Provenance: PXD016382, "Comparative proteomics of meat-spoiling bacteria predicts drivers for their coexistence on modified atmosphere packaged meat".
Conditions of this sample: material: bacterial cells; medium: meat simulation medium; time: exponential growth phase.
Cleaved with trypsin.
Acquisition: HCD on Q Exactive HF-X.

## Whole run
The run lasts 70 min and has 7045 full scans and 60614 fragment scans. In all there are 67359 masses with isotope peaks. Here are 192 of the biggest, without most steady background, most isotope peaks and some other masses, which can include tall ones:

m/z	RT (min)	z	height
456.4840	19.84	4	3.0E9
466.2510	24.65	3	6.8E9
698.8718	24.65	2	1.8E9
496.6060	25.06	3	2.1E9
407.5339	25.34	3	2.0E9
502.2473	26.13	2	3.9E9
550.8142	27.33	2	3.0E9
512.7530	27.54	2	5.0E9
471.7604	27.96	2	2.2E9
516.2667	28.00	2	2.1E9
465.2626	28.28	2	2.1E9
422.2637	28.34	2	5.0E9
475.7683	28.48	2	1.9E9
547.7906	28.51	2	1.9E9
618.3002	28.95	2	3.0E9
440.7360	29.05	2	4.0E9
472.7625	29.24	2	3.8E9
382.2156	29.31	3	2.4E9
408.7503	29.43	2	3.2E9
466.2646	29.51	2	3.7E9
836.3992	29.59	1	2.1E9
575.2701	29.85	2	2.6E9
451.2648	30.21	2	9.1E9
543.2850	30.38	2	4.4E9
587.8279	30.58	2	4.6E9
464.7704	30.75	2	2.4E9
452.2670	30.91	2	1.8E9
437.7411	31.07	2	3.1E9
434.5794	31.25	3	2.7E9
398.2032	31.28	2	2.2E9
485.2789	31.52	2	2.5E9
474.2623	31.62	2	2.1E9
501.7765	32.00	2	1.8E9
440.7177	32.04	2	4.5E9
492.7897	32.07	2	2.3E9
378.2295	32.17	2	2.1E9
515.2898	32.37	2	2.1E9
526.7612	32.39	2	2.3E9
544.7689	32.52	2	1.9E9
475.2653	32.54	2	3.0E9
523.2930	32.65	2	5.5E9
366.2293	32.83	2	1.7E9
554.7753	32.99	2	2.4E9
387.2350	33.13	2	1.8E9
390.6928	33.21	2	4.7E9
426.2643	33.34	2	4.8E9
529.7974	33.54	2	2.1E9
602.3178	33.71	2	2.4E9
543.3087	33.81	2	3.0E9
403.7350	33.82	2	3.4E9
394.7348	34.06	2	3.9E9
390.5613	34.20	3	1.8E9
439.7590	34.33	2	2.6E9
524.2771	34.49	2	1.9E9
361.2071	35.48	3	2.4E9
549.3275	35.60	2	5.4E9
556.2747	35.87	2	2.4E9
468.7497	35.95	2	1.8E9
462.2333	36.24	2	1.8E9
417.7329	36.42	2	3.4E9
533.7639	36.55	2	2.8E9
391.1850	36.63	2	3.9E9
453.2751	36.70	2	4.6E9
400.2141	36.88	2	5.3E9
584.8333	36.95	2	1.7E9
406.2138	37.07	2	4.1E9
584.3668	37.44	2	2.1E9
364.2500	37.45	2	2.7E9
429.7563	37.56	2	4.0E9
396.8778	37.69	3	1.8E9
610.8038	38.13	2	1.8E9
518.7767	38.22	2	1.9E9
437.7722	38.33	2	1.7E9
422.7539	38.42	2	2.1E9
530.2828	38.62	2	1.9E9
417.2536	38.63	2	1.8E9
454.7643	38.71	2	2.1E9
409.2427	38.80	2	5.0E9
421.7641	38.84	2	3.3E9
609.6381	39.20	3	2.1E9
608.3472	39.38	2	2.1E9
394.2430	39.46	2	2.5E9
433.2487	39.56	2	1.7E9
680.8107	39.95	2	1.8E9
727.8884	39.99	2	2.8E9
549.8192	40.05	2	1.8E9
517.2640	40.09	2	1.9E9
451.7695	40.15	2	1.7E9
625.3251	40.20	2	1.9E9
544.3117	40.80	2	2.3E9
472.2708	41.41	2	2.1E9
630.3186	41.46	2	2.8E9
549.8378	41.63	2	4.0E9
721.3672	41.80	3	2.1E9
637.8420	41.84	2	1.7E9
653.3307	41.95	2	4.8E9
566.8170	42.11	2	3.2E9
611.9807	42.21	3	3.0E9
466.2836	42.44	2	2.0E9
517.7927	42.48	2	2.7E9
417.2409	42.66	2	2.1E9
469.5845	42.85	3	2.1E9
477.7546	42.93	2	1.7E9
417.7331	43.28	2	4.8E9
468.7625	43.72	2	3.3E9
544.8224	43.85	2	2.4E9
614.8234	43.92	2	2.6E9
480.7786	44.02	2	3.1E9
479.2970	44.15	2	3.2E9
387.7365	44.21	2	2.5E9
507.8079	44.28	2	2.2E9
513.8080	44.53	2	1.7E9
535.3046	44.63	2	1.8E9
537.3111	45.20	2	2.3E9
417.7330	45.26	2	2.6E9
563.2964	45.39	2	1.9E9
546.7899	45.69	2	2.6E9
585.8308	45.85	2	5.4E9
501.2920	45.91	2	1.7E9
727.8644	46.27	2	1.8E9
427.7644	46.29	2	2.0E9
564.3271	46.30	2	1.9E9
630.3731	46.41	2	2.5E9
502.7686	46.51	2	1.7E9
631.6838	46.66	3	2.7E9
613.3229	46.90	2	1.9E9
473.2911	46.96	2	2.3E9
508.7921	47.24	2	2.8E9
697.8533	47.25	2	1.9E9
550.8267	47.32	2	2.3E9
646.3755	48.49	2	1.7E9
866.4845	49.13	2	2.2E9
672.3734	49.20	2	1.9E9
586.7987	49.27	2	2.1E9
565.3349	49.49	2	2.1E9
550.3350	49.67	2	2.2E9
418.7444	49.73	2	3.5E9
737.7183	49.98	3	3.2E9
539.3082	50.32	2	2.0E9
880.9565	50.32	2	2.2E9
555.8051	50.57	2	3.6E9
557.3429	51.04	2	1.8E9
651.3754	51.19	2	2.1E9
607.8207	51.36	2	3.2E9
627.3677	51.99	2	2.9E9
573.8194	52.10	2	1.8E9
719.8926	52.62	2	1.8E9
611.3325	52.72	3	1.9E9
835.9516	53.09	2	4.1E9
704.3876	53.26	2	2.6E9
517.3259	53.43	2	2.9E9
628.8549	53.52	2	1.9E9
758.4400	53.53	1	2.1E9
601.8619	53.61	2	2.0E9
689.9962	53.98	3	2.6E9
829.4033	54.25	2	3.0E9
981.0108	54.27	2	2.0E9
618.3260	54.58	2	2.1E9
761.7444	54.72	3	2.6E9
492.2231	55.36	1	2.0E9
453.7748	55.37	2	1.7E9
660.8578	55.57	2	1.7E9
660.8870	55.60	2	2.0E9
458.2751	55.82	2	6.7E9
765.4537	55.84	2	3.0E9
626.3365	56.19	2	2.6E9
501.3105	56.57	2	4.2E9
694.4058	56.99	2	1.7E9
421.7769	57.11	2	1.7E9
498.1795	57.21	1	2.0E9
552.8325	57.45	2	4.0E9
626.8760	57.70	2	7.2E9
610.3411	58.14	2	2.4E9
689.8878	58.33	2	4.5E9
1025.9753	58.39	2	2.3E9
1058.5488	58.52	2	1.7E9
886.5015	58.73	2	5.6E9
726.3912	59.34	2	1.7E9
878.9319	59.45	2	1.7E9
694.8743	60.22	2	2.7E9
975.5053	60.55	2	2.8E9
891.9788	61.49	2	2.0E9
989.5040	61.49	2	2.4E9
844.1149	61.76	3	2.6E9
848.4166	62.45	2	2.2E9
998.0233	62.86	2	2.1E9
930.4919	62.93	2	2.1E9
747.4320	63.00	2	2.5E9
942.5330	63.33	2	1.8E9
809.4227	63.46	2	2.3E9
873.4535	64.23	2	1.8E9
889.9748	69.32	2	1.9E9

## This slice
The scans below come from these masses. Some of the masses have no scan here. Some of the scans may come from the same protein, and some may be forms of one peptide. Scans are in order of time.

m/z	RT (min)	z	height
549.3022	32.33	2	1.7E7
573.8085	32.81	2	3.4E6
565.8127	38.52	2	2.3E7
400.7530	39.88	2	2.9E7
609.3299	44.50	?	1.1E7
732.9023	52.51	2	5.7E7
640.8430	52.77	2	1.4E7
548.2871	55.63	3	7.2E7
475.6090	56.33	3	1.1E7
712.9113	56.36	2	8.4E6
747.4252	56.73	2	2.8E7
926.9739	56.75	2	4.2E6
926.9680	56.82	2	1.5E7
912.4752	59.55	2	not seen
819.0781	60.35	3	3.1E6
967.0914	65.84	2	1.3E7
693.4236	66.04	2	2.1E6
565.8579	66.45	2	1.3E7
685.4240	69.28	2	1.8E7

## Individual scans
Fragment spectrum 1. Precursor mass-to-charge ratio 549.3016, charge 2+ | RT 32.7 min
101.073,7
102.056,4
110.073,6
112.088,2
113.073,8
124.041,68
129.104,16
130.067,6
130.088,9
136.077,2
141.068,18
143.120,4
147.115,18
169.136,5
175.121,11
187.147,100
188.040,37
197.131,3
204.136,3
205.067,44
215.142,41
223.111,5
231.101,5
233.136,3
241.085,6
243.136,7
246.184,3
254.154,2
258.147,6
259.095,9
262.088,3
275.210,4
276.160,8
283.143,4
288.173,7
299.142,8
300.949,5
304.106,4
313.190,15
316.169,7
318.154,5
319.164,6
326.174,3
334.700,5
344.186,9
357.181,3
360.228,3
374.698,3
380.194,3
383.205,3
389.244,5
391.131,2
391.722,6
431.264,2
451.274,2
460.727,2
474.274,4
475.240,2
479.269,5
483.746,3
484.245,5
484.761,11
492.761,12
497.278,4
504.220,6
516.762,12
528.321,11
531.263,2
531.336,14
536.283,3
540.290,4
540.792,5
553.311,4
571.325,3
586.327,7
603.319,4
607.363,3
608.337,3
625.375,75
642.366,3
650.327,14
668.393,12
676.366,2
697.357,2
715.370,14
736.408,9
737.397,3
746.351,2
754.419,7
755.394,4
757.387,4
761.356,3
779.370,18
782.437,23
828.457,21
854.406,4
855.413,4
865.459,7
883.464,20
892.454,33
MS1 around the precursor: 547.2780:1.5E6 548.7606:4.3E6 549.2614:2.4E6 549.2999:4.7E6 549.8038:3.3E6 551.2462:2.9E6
Sequence: TLEEPPANVK
Match confidence: 99%
Other candidates: none
Source protein: DNA-directed DNA polymerase (dnaX, A0A9Q3SW55)
What each peak is:
147.115 → y1
246.184 → y2
360.228 → y3
431.264 → y4
528.321 → y5
625.375 → y6
313.190 → y6++
754.419 → y7
883.464 → y8
215.142 → b2
344.186 → b3
129.104 → y1-H2O
130.088 → y1-NH3
736.408 → y7-H2O
737.397 → y7-NH3
865.459 → y8-H2O
197.131 → b2-H2O
326.174 → b3-H2O
187.147 → a2
540.792 → precursor-NH3++
283.143 → internal PAN
479.269 → internal PPANV
102.056 → imm E
Probably mixed in: GM[+15.9949]LENM[+15.9949]LEK, charge 2, m/z 548.76; its peaks: b2 205.067, y2 276.160, b3 318.154, y3 389.244, y4 536.283, y5 650.327, y6 779.370, y7 892.454

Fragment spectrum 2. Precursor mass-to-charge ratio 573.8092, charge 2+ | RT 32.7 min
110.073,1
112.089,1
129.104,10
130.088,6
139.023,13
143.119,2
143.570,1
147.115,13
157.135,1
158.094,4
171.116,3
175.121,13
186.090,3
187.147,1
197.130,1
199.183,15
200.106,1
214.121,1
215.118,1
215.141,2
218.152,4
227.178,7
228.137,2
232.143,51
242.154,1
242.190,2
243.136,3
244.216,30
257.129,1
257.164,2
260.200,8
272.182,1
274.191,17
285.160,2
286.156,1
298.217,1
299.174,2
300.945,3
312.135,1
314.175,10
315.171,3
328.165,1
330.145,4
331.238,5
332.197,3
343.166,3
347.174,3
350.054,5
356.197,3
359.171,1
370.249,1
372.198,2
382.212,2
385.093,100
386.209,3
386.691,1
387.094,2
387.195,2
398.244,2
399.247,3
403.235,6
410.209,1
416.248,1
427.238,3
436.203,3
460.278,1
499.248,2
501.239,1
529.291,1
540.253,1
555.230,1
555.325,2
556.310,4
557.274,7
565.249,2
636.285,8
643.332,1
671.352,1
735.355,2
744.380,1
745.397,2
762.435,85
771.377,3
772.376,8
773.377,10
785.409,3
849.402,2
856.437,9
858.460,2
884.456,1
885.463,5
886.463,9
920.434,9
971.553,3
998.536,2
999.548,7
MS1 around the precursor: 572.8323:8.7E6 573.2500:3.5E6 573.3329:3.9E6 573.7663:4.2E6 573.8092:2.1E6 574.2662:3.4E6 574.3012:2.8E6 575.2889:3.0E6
Sequence: IIANVAEGGM[+15.9949]R
Match confidence: 90%
Other candidates: none
Source protein: DNA-directed DNA polymerase (dnaX, A0A9Q3SW55)
What each peak is:
175.121 → y1
436.203 → y4
565.249 → y5
636.285 → y6
735.355 → y7
849.402 → y8
920.434 → y9
227.178 → b2
298.217 → b3
158.094 → y1-NH3
671.352 → y7-CH4SO
856.437 → y9-CH4SO
199.183 → a2
112.089 → imm R-NH3

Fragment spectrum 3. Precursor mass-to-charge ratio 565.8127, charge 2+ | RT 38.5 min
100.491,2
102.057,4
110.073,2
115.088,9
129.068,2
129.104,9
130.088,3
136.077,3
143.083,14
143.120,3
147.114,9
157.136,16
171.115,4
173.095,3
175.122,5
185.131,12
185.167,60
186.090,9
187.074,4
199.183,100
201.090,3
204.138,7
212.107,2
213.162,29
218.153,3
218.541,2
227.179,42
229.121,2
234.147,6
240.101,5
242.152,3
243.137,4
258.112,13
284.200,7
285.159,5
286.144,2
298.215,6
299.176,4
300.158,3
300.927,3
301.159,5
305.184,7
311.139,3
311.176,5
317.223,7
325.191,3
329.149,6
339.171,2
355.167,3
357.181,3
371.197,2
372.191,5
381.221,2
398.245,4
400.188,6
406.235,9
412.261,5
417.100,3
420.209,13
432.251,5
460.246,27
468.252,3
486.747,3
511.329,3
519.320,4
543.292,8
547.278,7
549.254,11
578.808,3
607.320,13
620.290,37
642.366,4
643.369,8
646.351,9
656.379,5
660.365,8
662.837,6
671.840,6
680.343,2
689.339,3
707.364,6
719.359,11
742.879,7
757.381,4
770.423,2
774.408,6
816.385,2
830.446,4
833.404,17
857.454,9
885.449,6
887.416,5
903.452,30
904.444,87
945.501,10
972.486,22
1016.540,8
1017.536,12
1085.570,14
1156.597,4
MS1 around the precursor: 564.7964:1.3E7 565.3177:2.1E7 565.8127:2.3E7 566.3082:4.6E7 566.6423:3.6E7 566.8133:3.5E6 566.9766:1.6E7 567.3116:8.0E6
Compared with scan 2, the neutral mass is about 15.99 Da lighter. The peaks in common include that scan's b2, b3 and y1. Shifted by that mass: that scan's y4 to 420.209, y5 to 549.254, y6 to 620.290, y7 to 719.359, y8 to 833.404.
Sequence: IIANVAEGGMR
Match confidence: 99%
Other candidates: none
Source protein: DNA-directed DNA polymerase (dnaX, A0A9Q3SW55)
What each peak is:
175.122 → y1
420.209 → y4
549.254 → y5
620.290 → y6
719.359 → y7
833.404 → y8
904.444 → y9
1017.536 → y10
227.179 → b2
298.215 → b3
412.261 → b4
511.329 → b5
816.385 → y8-NH3
887.416 → y9-NH3
199.183 → a2
240.101 → internal AEG-H2O
258.112 → internal AEG
285.159 → internal ANV
299.176 → internal IAN
300.158 → internal VAE
357.181 → internal VAEG
398.245 → internal IANV
102.057 → imm E
Probably mixed in: LVAAEGAIDSNHLTTGK, charge 3, m/z 566.31; its peaks: y1 147.114, y2 204.138, b2 213.162, b3 284.200, y3 305.184, y4 406.235, y5 519.320, y6 656.379, y7 770.423, y8 857.454, y9 972.486, y10 1085.570

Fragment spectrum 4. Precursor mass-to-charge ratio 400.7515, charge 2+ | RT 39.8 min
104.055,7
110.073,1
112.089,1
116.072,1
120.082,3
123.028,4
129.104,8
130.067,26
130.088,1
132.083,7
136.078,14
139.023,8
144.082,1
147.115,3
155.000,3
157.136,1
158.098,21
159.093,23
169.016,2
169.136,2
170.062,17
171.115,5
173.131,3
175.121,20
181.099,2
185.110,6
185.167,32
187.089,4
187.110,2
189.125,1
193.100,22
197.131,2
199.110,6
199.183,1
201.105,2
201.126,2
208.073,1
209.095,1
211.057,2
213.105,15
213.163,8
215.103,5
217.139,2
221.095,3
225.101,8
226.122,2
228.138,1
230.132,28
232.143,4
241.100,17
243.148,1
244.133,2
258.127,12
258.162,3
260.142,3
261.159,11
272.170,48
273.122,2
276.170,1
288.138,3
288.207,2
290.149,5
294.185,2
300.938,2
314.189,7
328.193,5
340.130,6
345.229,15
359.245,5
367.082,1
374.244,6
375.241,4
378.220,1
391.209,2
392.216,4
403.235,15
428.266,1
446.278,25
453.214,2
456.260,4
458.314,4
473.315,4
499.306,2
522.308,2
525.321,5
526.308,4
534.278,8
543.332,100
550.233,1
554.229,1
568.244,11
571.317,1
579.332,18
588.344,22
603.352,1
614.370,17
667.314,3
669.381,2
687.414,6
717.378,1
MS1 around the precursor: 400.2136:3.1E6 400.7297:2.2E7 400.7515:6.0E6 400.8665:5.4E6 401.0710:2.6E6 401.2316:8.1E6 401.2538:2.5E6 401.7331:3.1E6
Sequence: LVDVLNK
Match confidence: 90%
Other candidates: none
Source protein: DNA-directed DNA polymerase (dnaX, A0A9Q3SW55)
What each peak is:
147.115 → y1
261.159 → y2
374.244 → y3
473.315 → y4
588.344 → y5
687.414 → y6
213.163 → b2
328.193 → b3
129.104 → y1-H2O
130.088 → y1-NH3
243.148 → y2-H2O
244.133 → y2-NH3
571.317 → y5-NH3
185.167 → a2
Probably mixed in: SHDIDVMIDR, charge 3, m/z 400.87; its peaks: y1 175.121, b2 225.101, y2 290.149, b3 340.130, y3 403.235, b4 453.214, y4 534.278, b5 568.244, b6 667.314

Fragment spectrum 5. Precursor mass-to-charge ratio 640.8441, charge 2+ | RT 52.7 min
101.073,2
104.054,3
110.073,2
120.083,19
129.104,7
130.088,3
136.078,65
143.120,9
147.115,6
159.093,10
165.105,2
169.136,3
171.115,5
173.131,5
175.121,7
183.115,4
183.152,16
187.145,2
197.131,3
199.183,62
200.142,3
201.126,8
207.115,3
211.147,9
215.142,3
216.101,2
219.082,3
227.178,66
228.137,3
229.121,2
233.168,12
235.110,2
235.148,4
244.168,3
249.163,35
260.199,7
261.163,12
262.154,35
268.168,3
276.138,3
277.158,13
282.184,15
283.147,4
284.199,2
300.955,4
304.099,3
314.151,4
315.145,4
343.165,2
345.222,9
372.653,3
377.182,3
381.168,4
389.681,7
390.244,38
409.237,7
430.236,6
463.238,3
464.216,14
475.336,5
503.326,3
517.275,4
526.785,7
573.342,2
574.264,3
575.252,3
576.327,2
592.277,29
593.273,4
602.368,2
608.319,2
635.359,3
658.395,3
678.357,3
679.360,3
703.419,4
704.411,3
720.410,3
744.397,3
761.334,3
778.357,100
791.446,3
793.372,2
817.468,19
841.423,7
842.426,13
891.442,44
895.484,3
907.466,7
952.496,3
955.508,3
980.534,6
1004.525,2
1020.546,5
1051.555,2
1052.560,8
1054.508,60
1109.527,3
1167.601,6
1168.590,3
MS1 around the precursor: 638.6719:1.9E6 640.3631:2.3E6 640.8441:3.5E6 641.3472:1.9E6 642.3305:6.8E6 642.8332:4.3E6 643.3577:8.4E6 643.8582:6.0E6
Sequence: LLYIWQSDSR
Match confidence: 99%
Other candidates: none
Source protein: RibT protein, riboflavin biosynthesis acetyltransferase (GNAT) family (C122C_0579, A0A9Q3XVY3)
What each peak is:
175.121 → y1
262.154 → y2
377.182 → y3
464.216 → y4
592.277 → y5
778.357 → y6
389.681 → y6++
891.442 → y7
1054.508 → y8
1167.601 → y9
227.178 → b2
390.244 → b3
503.326 → b4
817.468 → b6
574.264 → y5-H2O
575.252 → y5-NH3
761.334 → y6-NH3
381.168 → y6-NH3++
199.183 → a2
475.336 → a4
216.101 → internal QS
249.163 → internal LY-CO
277.158 → internal LY
463.238 → internal YIW
576.327 → internal LYIW
101.073 → imm Q
136.078 → imm Y
159.093 → imm W

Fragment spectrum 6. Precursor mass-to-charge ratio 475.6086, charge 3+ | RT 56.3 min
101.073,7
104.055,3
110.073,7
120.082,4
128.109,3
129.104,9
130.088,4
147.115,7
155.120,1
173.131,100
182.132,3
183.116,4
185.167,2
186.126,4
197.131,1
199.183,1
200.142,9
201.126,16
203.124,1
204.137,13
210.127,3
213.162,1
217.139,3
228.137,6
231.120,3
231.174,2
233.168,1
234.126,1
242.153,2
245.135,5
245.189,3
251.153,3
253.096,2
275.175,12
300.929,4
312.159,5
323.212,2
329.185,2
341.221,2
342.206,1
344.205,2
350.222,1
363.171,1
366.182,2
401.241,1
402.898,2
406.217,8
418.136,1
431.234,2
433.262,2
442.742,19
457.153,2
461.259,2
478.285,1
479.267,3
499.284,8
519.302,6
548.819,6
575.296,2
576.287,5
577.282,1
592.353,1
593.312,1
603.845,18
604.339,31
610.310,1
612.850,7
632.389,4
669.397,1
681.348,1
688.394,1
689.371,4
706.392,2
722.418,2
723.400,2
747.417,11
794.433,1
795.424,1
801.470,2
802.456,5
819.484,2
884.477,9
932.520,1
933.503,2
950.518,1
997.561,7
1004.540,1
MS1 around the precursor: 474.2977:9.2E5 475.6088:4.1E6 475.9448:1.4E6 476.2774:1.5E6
Sequence: SLQVLHDILMAGK
Match confidence: 99%
Other candidates: none
Source protein: DNA-directed DNA polymerase (dnaX, A0A9Q3SW55)
What each peak is:
147.115 → y1
204.137 → y2
275.175 → y3
406.217 → y4
519.302 → y5
632.389 → y6
747.417 → y7
884.477 → y8
442.742 → y8++
997.561 → y9
499.284 → y9++
548.819 → y10++
612.850 → y11++
669.397 → y12++
201.126 → b2
329.185 → b3
129.104 → y1-H2O
130.088 → y1-NH3
186.126 → y2-H2O
603.845 → y11-H2O++
604.339 → y11-NH3++
183.116 → b2-H2O
312.159 → b3-NH3
173.131 → a2
185.167 → internal VL-CO
200.142 → internal QV-CO
213.162 → internal VL
217.139 → internal LM-CO
228.137 → internal QV
242.153 → internal LQ
245.135 → internal LM
251.153 → internal LH
253.096 → internal HD
341.221 → internal LQV
342.206 → internal DIL
350.222 → internal VLH
366.182 → internal LHD
478.285 → internal QVLH
479.267 → internal LHDI
101.073 → imm Q
104.055 → imm M
110.073 → imm H

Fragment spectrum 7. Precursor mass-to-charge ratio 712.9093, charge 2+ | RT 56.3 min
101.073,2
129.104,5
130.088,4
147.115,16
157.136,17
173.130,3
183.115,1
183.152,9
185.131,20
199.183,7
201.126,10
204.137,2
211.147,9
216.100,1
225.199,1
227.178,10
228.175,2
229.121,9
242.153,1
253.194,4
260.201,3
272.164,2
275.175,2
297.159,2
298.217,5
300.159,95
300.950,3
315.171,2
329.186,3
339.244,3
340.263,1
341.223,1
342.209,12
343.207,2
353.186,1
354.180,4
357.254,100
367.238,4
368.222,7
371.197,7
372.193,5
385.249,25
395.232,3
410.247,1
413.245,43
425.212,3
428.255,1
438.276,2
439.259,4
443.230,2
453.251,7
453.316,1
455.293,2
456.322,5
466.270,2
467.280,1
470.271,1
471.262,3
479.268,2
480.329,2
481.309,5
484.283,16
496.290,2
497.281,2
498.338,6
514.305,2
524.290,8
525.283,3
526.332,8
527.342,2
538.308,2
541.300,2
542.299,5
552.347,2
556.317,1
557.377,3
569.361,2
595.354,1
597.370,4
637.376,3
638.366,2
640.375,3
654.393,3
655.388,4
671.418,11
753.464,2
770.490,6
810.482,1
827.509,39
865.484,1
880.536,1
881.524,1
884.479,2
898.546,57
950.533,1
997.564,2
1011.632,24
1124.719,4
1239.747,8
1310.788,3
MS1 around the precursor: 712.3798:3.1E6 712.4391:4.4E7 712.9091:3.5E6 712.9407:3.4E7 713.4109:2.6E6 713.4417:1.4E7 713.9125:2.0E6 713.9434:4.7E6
The same neutral mass as scan 6, in a different charge state and at about the same time. The peaks in common include scan 6's b2, b3, y1, y2, y3, y8 and y9.
Sequence: SLQVLHDILMAGK
Match confidence: 90%
Other candidates: none
Source protein: DNA-directed DNA polymerase (dnaX, A0A9Q3SW55)
What each peak is:
147.115 → y1
204.137 → y2
275.175 → y3
884.479 → y8
997.564 → y9
201.126 → b2
329.186 → b3
428.255 → b4
129.104 → y1-H2O
130.088 → y1-NH3
183.115 → b2-H2O
410.247 → b4-H2O
173.130 → a2
101.073 → imm Q
Probably mixed in: IADLLAGVNTVPIK, charge 2, m/z 712.44; its peaks: b2 185.131, y2 260.201, b3 300.159, y3 357.254, b4 413.245, y4 456.322, b5 526.332, y5 557.377, b6 597.370, b7 654.393, y6 671.418, b8 753.464, y7 770.490, y8 827.509, y9 898.546, y10 1011.632, y11 1124.719, y12 1239.747, y13 1310.788

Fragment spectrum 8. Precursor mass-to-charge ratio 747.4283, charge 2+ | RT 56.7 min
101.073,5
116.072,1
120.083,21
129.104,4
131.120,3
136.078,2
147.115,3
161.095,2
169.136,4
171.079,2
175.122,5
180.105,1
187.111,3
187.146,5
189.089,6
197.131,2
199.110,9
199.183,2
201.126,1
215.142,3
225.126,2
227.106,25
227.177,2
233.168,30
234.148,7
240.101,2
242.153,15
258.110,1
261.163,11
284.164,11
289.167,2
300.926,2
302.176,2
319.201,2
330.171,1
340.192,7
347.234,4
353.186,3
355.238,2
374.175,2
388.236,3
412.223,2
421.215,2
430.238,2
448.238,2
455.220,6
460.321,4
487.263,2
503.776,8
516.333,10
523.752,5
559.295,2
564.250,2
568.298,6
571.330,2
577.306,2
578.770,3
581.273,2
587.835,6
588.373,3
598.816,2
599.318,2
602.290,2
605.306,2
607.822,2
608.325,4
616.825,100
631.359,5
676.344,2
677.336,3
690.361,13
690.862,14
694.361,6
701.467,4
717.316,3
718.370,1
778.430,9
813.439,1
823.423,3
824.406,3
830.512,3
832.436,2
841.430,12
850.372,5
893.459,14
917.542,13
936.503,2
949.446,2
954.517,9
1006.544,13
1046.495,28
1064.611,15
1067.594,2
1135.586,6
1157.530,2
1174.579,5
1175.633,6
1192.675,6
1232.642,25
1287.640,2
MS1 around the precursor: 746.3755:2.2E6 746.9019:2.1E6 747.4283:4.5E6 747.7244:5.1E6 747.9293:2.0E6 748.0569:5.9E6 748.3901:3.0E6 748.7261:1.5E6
Sequence: STIQFSELQLLSK
Match confidence: 90%
Other candidates: none
Source protein: DNA-directed DNA polymerase (dnaX, A0A9Q3SW55)
What each peak is:
147.115 → y1
234.148 → y2
347.234 → y3
460.321 → y4
588.373 → y5
701.467 → y6
830.512 → y7
917.542 → y8
1064.611 → y9
1192.675 → y10
189.089 → b2
302.176 → b3
430.238 → b4
577.306 → b5
129.104 → y1-H2O
587.835 → y10-H2O++
171.079 → b2-H2O
284.164 → b3-H2O
412.223 → b4-H2O
559.295 → b5-H2O
161.095 → a2
101.073 → imm Q
120.083 → imm F

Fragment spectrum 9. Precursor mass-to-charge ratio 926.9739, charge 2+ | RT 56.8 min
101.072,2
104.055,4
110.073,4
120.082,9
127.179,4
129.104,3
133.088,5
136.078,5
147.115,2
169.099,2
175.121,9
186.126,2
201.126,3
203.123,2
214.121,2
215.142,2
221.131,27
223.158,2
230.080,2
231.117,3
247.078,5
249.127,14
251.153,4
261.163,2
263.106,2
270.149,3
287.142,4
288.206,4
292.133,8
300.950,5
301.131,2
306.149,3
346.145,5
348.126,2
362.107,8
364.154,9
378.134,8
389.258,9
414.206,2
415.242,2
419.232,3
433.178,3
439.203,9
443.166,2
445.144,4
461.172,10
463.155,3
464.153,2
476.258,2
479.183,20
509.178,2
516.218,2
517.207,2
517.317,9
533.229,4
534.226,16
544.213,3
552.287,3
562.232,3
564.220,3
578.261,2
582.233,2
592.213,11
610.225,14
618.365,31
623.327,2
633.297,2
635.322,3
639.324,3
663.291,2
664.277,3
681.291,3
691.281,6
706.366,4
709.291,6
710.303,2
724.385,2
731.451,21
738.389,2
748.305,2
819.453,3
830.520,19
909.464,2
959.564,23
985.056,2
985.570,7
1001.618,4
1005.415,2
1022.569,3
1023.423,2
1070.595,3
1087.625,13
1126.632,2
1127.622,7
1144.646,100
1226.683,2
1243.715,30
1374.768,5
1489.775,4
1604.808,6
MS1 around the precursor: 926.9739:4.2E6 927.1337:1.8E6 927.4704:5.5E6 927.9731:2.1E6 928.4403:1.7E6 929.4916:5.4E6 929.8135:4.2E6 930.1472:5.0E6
Sequence: TFDDMVGQEVITQTLR
Match confidence: 99%
Other candidates: none
Source protein: DNA-directed DNA polymerase (dnaX, A0A9Q3SW55)
What each peak is:
175.121 → y1
288.206 → y2
389.258 → y3
517.317 → y4
618.365 → y5
731.451 → y6
830.520 → y7
959.564 → y8
1087.625 → y9
1144.646 → y10
1243.715 → y11
1374.768 → y12
1489.775 → y13
1604.808 → y14
249.127 → b2
364.154 → b3
479.183 → b4
610.225 → b5
709.291 → b6
1023.423 → b9
1070.595 → y9-NH3
1126.632 → y10-H2O
1127.622 → y10-NH3
1226.683 → y11-NH3
231.117 → b2-H2O
346.145 → b3-H2O
461.172 → b4-H2O
592.213 → b5-H2O
691.281 → b6-H2O
748.305 → b7-H2O
1005.415 → b9-H2O
221.131 → a2
582.233 → a5
215.142 → internal IT
247.078 → internal DM
263.106 → internal FD
362.107 → internal DDM
378.134 → internal FDD
414.206 → internal VGQE
509.178 → internal FDDM
101.072 → imm Q
104.055 → imm M
120.082 → imm F

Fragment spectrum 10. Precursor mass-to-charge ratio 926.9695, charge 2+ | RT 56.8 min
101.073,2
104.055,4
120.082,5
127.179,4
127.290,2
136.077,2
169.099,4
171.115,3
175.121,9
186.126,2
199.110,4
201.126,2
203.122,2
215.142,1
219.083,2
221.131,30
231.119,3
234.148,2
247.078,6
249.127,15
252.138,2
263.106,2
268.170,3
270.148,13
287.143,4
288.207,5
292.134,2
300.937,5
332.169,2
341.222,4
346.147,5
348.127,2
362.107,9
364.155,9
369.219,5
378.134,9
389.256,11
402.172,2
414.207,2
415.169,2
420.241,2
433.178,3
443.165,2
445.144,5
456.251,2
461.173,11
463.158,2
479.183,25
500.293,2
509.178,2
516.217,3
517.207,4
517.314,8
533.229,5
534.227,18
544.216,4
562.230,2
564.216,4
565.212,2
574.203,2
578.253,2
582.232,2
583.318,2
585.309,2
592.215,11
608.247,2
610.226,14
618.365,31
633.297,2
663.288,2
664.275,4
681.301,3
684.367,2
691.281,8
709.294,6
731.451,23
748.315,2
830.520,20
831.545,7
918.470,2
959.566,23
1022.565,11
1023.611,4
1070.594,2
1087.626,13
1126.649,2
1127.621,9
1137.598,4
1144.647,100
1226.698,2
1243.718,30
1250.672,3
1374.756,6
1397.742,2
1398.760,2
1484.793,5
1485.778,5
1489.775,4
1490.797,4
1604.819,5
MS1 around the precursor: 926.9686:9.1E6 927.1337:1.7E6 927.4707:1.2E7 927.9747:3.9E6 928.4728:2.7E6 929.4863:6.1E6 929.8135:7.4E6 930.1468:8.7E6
Same precursor as scan 9 and at about the same time. The peaks in common include that scan's y7, y8, y9, y10, y11, y12, y13 and y14.
Sequence: TFDDMVGQEVITQTLR
Match confidence: 99%
Other candidates: none
Source protein: DNA-directed DNA polymerase (dnaX, A0A9Q3SW55)
What each peak is:
175.121 → y1
288.207 → y2
389.256 → y3
517.314 → y4
618.365 → y5
731.451 → y6
830.520 → y7
959.566 → y8
1087.626 → y9
1144.647 → y10
1243.718 → y11
1374.756 → y12
1489.775 → y13
1604.819 → y14
249.127 → b2
364.155 → b3
479.183 → b4
610.226 → b5
709.294 → b6
500.293 → y4-NH3
1070.594 → y9-NH3
1127.621 → y10-NH3
1226.698 → y11-NH3
231.119 → b2-H2O
346.147 → b3-H2O
461.173 → b4-H2O
592.215 → b5-H2O
691.281 → b6-H2O
221.131 → a2
582.232 → a5
681.301 → a6
215.142 → internal IT
219.083 → internal DM-CO
247.078 → internal DM
263.106 → internal FD
362.107 → internal DDM
378.134 → internal FDD
414.207 → internal VGQE
509.178 → internal FDDM
101.073 → imm Q
104.055 → imm M
120.082 → imm F
Probably mixed in: TPAVSFLDPQLTYSVSK, charge 2, m/z 927.00; its peaks: b2 199.110, y2 234.148, b3 270.148, b4 369.219, b5 456.251, y5 583.318, y6 684.367, y9 1022.565, y10 1137.598, y11 1250.672, y12 1397.742

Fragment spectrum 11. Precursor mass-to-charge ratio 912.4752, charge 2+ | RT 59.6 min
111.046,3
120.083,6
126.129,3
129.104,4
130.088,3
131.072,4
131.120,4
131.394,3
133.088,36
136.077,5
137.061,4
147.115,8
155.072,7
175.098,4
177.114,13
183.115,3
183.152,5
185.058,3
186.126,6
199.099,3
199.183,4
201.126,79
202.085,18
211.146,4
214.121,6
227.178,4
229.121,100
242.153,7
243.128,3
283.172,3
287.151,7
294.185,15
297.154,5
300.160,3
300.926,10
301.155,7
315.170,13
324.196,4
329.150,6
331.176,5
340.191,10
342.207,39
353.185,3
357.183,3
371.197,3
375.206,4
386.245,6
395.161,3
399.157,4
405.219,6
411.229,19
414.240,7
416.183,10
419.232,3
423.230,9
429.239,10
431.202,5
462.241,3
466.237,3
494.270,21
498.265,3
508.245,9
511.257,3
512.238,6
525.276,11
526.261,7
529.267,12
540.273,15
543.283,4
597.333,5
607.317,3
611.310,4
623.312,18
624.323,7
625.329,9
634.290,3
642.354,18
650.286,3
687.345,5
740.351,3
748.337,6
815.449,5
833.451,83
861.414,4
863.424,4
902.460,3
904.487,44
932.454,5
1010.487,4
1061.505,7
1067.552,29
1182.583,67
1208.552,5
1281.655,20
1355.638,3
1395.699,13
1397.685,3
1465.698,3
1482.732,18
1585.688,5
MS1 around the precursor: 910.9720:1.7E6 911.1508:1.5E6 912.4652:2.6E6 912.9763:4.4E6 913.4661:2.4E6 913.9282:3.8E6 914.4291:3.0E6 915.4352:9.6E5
Sequence: DILSNVDYAPIEAEFK
Match confidence: 90%
Other candidates: none
Source protein: DNA-directed DNA polymerase (dnaX, A0A9Q3SW55)
What each peak is:
147.115 → y1
294.185 → y2
423.230 → y3
494.270 → y4
623.312 → y5
833.451 → y7
904.487 → y8
1067.552 → y9
1182.583 → y10
1281.655 → y11
1395.699 → y12
1482.732 → y13
229.121 → b2
342.207 → b3
429.239 → b4
543.283 → b5
642.354 → b6
129.104 → y1-H2O
130.088 → y1-NH3
405.219 → y3-H2O
1465.698 → y13-NH3
324.196 → b3-H2O
411.229 → b4-H2O
525.276 → b5-H2O
526.261 → b5-NH3
625.329 → b6-NH3
740.351 → b7-NH3
201.126 → a2
183.152 → internal PI-CO
186.126 → internal NV-CO
199.183 → internal IL-CO
202.085 → internal SN
211.146 → internal PI
214.121 → internal NV
227.178 → internal IL
301.155 → internal SNV
315.170 → internal LSN
329.150 → internal NVD
340.191 → internal PIE
414.240 → internal LSNV
416.183 → internal SNVD
540.273 → internal PIEAE
687.345 → internal PIEAEF
120.083 → imm F
136.077 → imm Y

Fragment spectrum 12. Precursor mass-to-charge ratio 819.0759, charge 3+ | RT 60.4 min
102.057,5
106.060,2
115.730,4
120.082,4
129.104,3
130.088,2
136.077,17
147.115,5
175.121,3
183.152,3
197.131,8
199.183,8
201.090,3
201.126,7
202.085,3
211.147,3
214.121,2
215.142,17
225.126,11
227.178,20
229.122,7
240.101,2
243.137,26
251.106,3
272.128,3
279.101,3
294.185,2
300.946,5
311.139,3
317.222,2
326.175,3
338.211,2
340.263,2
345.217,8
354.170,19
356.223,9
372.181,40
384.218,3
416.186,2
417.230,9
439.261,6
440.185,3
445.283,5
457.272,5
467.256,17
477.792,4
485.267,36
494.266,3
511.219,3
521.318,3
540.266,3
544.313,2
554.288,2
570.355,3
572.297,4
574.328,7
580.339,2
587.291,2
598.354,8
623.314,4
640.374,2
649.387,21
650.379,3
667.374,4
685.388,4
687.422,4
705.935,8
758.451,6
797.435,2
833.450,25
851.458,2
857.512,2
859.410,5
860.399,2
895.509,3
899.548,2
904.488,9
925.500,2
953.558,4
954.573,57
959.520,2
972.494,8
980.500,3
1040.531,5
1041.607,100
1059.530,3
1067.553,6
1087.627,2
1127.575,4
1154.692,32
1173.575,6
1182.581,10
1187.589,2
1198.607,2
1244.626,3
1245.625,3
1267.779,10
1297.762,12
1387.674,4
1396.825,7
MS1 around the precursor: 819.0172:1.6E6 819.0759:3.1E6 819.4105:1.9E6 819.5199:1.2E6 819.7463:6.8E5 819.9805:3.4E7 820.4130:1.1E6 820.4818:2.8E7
Sequence: VEDMRDILSNVDYAPIEAEFK selected as M+1
Match confidence: 99%
Other candidates: none
Source protein: DNA-directed DNA polymerase (dnaX, A0A9Q3SW55)
What each peak is:
147.115 → y1
294.185 → y2
494.266 → y4
623.314 → y5
833.450 → y7
417.230 → y7++
904.488 → y8
1067.553 → y9
1182.581 → y10
229.122 → b2
859.410 → b7
972.494 → b8
1059.530 → b9
1173.575 → b10
587.291 → b10++
1387.674 → b12
129.104 → y1-H2O
130.088 → y1-NH3
201.126 → a2
102.057 → imm E
120.082 → imm F
136.077 → imm Y

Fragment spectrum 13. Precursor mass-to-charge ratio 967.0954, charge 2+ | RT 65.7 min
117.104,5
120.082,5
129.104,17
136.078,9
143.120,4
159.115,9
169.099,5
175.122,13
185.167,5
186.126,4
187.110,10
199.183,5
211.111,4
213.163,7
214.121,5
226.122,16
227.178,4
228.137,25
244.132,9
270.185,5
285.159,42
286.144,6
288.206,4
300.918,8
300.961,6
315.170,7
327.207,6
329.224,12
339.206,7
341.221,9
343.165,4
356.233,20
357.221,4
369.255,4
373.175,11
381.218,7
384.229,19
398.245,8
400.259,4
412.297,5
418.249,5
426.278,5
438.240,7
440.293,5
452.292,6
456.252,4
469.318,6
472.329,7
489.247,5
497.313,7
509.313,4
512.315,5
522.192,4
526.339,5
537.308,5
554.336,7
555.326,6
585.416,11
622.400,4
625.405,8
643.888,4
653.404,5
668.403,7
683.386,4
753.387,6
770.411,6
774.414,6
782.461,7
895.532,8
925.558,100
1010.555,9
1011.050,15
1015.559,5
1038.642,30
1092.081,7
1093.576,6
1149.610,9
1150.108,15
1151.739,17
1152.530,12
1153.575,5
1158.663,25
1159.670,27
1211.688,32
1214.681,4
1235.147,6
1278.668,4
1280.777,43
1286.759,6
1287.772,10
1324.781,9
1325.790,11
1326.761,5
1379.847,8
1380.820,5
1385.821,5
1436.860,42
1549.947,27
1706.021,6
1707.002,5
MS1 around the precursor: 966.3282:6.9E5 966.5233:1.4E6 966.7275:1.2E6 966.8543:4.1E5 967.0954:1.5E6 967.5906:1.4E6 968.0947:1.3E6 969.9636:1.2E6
Sequence: VQGVLGVELLPQDIALIR
Match confidence: 99%
Other candidates: none
Source protein: RibT protein, riboflavin biosynthesis acetyltransferase (GNAT) family (C122C_0579, A0A9Q3XVY3)
What each peak is:
175.122 → y1
288.206 → y2
472.329 → y4
585.416 → y5
925.558 → y8
1038.642 → y9
1151.739 → y10
1280.777 → y11
1379.847 → y12
1436.860 → y13
1549.947 → y14
1706.021 → y16
228.137 → b2
285.159 → b3
384.229 → b4
497.313 → b5
554.336 → b6
653.404 → b7
895.532 → b9
211.111 → b2-NH3
537.308 → b6-NH3
356.233 → a4
469.318 → a5
526.339 → a6
270.185 → internal GVL
286.144 → internal GVE
327.207 → internal GVLG
339.206 → internal LPQ
369.255 → internal VLGV
398.245 → internal QGVL
452.292 → internal LLPQ

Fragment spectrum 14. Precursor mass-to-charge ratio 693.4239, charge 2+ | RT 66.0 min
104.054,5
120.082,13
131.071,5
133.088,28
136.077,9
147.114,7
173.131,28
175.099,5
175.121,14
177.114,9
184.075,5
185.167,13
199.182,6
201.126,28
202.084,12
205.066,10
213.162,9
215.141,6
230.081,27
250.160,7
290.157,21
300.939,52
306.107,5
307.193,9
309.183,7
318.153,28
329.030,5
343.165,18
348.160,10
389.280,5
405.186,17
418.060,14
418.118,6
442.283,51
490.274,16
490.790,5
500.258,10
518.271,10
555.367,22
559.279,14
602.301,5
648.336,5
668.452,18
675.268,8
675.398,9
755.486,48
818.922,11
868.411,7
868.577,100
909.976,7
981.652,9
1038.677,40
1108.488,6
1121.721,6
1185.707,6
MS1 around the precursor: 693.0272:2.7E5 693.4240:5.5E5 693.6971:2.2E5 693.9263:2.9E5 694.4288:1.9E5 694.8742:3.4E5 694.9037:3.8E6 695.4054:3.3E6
Sequence: TVM[+15.9949]GILSLLPGLR
Match confidence: 99%
Other candidates: none
Source protein: RibT protein, riboflavin biosynthesis acetyltransferase (GNAT) family (C122C_0579, A0A9Q3XVY3)
What each peak is:
175.121 → y1
442.283 → y4
555.367 → y5
668.452 → y6
755.486 → y7
868.577 → y8
981.652 → y9
1038.677 → y10
1185.707 → y11
201.126 → b2
348.160 → b3
405.186 → b4
518.271 → b5
1121.721 → y11-CH4SO
500.258 → b5-H2O
173.131 → a2
490.274 → a5
205.066 → internal M[+15.9949]G
318.153 → internal M[+15.9949]GI
104.054 → imm M

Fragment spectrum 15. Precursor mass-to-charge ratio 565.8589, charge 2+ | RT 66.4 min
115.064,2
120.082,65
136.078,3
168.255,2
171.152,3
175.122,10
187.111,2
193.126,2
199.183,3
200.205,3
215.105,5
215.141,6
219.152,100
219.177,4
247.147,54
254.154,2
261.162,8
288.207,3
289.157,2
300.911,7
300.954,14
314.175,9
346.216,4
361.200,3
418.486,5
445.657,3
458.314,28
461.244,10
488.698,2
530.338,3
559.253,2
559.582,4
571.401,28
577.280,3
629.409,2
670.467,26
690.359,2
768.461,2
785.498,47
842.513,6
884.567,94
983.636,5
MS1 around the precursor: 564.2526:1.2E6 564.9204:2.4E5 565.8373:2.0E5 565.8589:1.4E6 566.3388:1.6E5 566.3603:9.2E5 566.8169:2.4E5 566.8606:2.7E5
Sequence: FVVDVLGLLR
Match confidence: 99%
Other candidates: none
Source protein: DNA-directed DNA polymerase (dnaX, A0A9Q3SW55)
What each peak is:
175.122 → y1
288.207 → y2
458.314 → y4
571.401 → y5
670.467 → y6
785.498 → y7
884.567 → y8
983.636 → y9
247.147 → b2
346.216 → b3
461.244 → b4
219.152 → a2
187.111 → internal VD-CO
215.105 → internal VD
314.175 → internal VVD
120.082 → imm F

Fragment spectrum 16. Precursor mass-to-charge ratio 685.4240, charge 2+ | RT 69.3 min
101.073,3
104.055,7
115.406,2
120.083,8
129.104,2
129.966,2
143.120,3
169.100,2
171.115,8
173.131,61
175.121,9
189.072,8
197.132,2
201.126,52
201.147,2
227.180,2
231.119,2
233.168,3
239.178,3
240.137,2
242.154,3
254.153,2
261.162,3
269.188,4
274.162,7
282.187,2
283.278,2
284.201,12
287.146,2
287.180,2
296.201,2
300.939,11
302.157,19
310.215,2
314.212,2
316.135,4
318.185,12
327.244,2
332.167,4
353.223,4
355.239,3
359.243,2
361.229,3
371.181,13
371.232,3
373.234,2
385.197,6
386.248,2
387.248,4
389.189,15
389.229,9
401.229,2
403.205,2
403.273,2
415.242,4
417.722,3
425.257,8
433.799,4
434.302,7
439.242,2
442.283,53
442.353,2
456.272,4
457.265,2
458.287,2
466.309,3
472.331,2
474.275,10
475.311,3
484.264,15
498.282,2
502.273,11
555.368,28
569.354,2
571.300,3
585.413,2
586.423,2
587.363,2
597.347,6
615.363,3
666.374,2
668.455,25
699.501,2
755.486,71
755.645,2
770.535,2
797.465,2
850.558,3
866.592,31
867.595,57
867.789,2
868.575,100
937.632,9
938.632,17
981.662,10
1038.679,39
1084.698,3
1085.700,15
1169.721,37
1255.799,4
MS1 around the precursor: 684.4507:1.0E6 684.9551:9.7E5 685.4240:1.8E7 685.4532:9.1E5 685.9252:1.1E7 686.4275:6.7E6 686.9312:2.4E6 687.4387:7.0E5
Compared with scan 14, the neutral mass is about 16.00 Da lighter. Recurring here: that scan's y1, y4, y5, y6, y7, y8, y9 and y10. Shifted by that mass: scan 14's b3 to 332.167, b4 to 389.189, b5 to 502.273, y11 to 1169.721.
Sequence: TVMGILSLLPGLR
Match confidence: 99%
Other candidates: none
Source protein: RibT protein, riboflavin biosynthesis acetyltransferase (GNAT) family (C122C_0579, A0A9Q3XVY3)
What each peak is:
175.121 → y1
442.283 → y4
555.368 → y5
668.455 → y6
755.486 → y7
868.575 → y8
981.662 → y9
1038.679 → y10
1169.721 → y11
201.126 → b2
332.167 → b3
389.189 → b4
502.273 → b5
615.363 → b6
425.257 → y4-NH3
850.558 → y8-H2O
371.181 → b4-H2O
484.264 → b5-H2O
597.347 → b6-H2O
797.465 → b8-H2O
173.131 → a2
587.363 → a6
143.120 → internal GI-CO
171.115 → internal GI
189.072 → internal MG
227.180 → internal IL
231.119 → internal VM
284.201 → internal GIL
296.201 → internal ILS-H2O
302.157 → internal MGI
314.212 → internal ILS
371.232 → internal GILS
401.229 → internal VMGI
415.242 → internal MGIL
104.055 → imm M

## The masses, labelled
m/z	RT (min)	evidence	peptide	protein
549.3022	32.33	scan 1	TLEEPPANVK	dnaX
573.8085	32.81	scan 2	IIANVAEGGM[+15.9949]R	dnaX
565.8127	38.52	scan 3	IIANVAEGGMR	dnaX
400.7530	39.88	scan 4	LVDVLNK	dnaX
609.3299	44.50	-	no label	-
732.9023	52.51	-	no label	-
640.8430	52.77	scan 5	LLYIWQSDSR	RibT protein, riboflavin biosynthesis acetyltransferase (GNAT) family (A0A9Q3XVY3)
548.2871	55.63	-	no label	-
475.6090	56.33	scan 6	SLQVLHDILMAGK	dnaX
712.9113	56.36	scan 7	SLQVLHDILMAGK	dnaX
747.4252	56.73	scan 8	STIQFSELQLLSK	dnaX
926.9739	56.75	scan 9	TFDDMVGQEVITQTLR	dnaX
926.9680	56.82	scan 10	TFDDMVGQEVITQTLR	dnaX
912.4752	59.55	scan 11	DILSNVDYAPIEAEFK	dnaX
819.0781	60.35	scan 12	VEDMRDILSNVDYAPIEAEFK selected as M+1	dnaX
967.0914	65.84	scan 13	VQGVLGVELLPQDIALIR	RibT protein, riboflavin biosynthesis acetyltransferase (GNAT) family (A0A9Q3XVY3)
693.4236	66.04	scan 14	TVM[+15.9949]GILSLLPGLR	RibT protein, riboflavin biosynthesis acetyltransferase (GNAT) family (A0A9Q3XVY3)
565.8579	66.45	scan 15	FVVDVLGLLR	dnaX
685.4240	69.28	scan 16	TVMGILSLLPGLR	RibT protein, riboflavin biosynthesis acetyltransferase (GNAT) family (A0A9Q3XVY3)

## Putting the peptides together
- Scans 1, 2, 3, 4, 6, 7, 8, 9, 10, 11, 12 and 15: 9 peptides of DNA-directed DNA polymerase (dnaX, A0A9Q3SW55). These scans cover residues 14-29, 88-108, 129-138, 174-180, 192-202, 251-263, 268-277 and 291-303 of its 603 residues.
- Scans 5, 13, 14 and 16: 3 peptides of RibT protein, riboflavin biosynthesis acetyltransferase (GNAT) family (C122C_0579, A0A9Q3XVY3). These scans cover residues 12-24 and 43-70 of its 122 residues.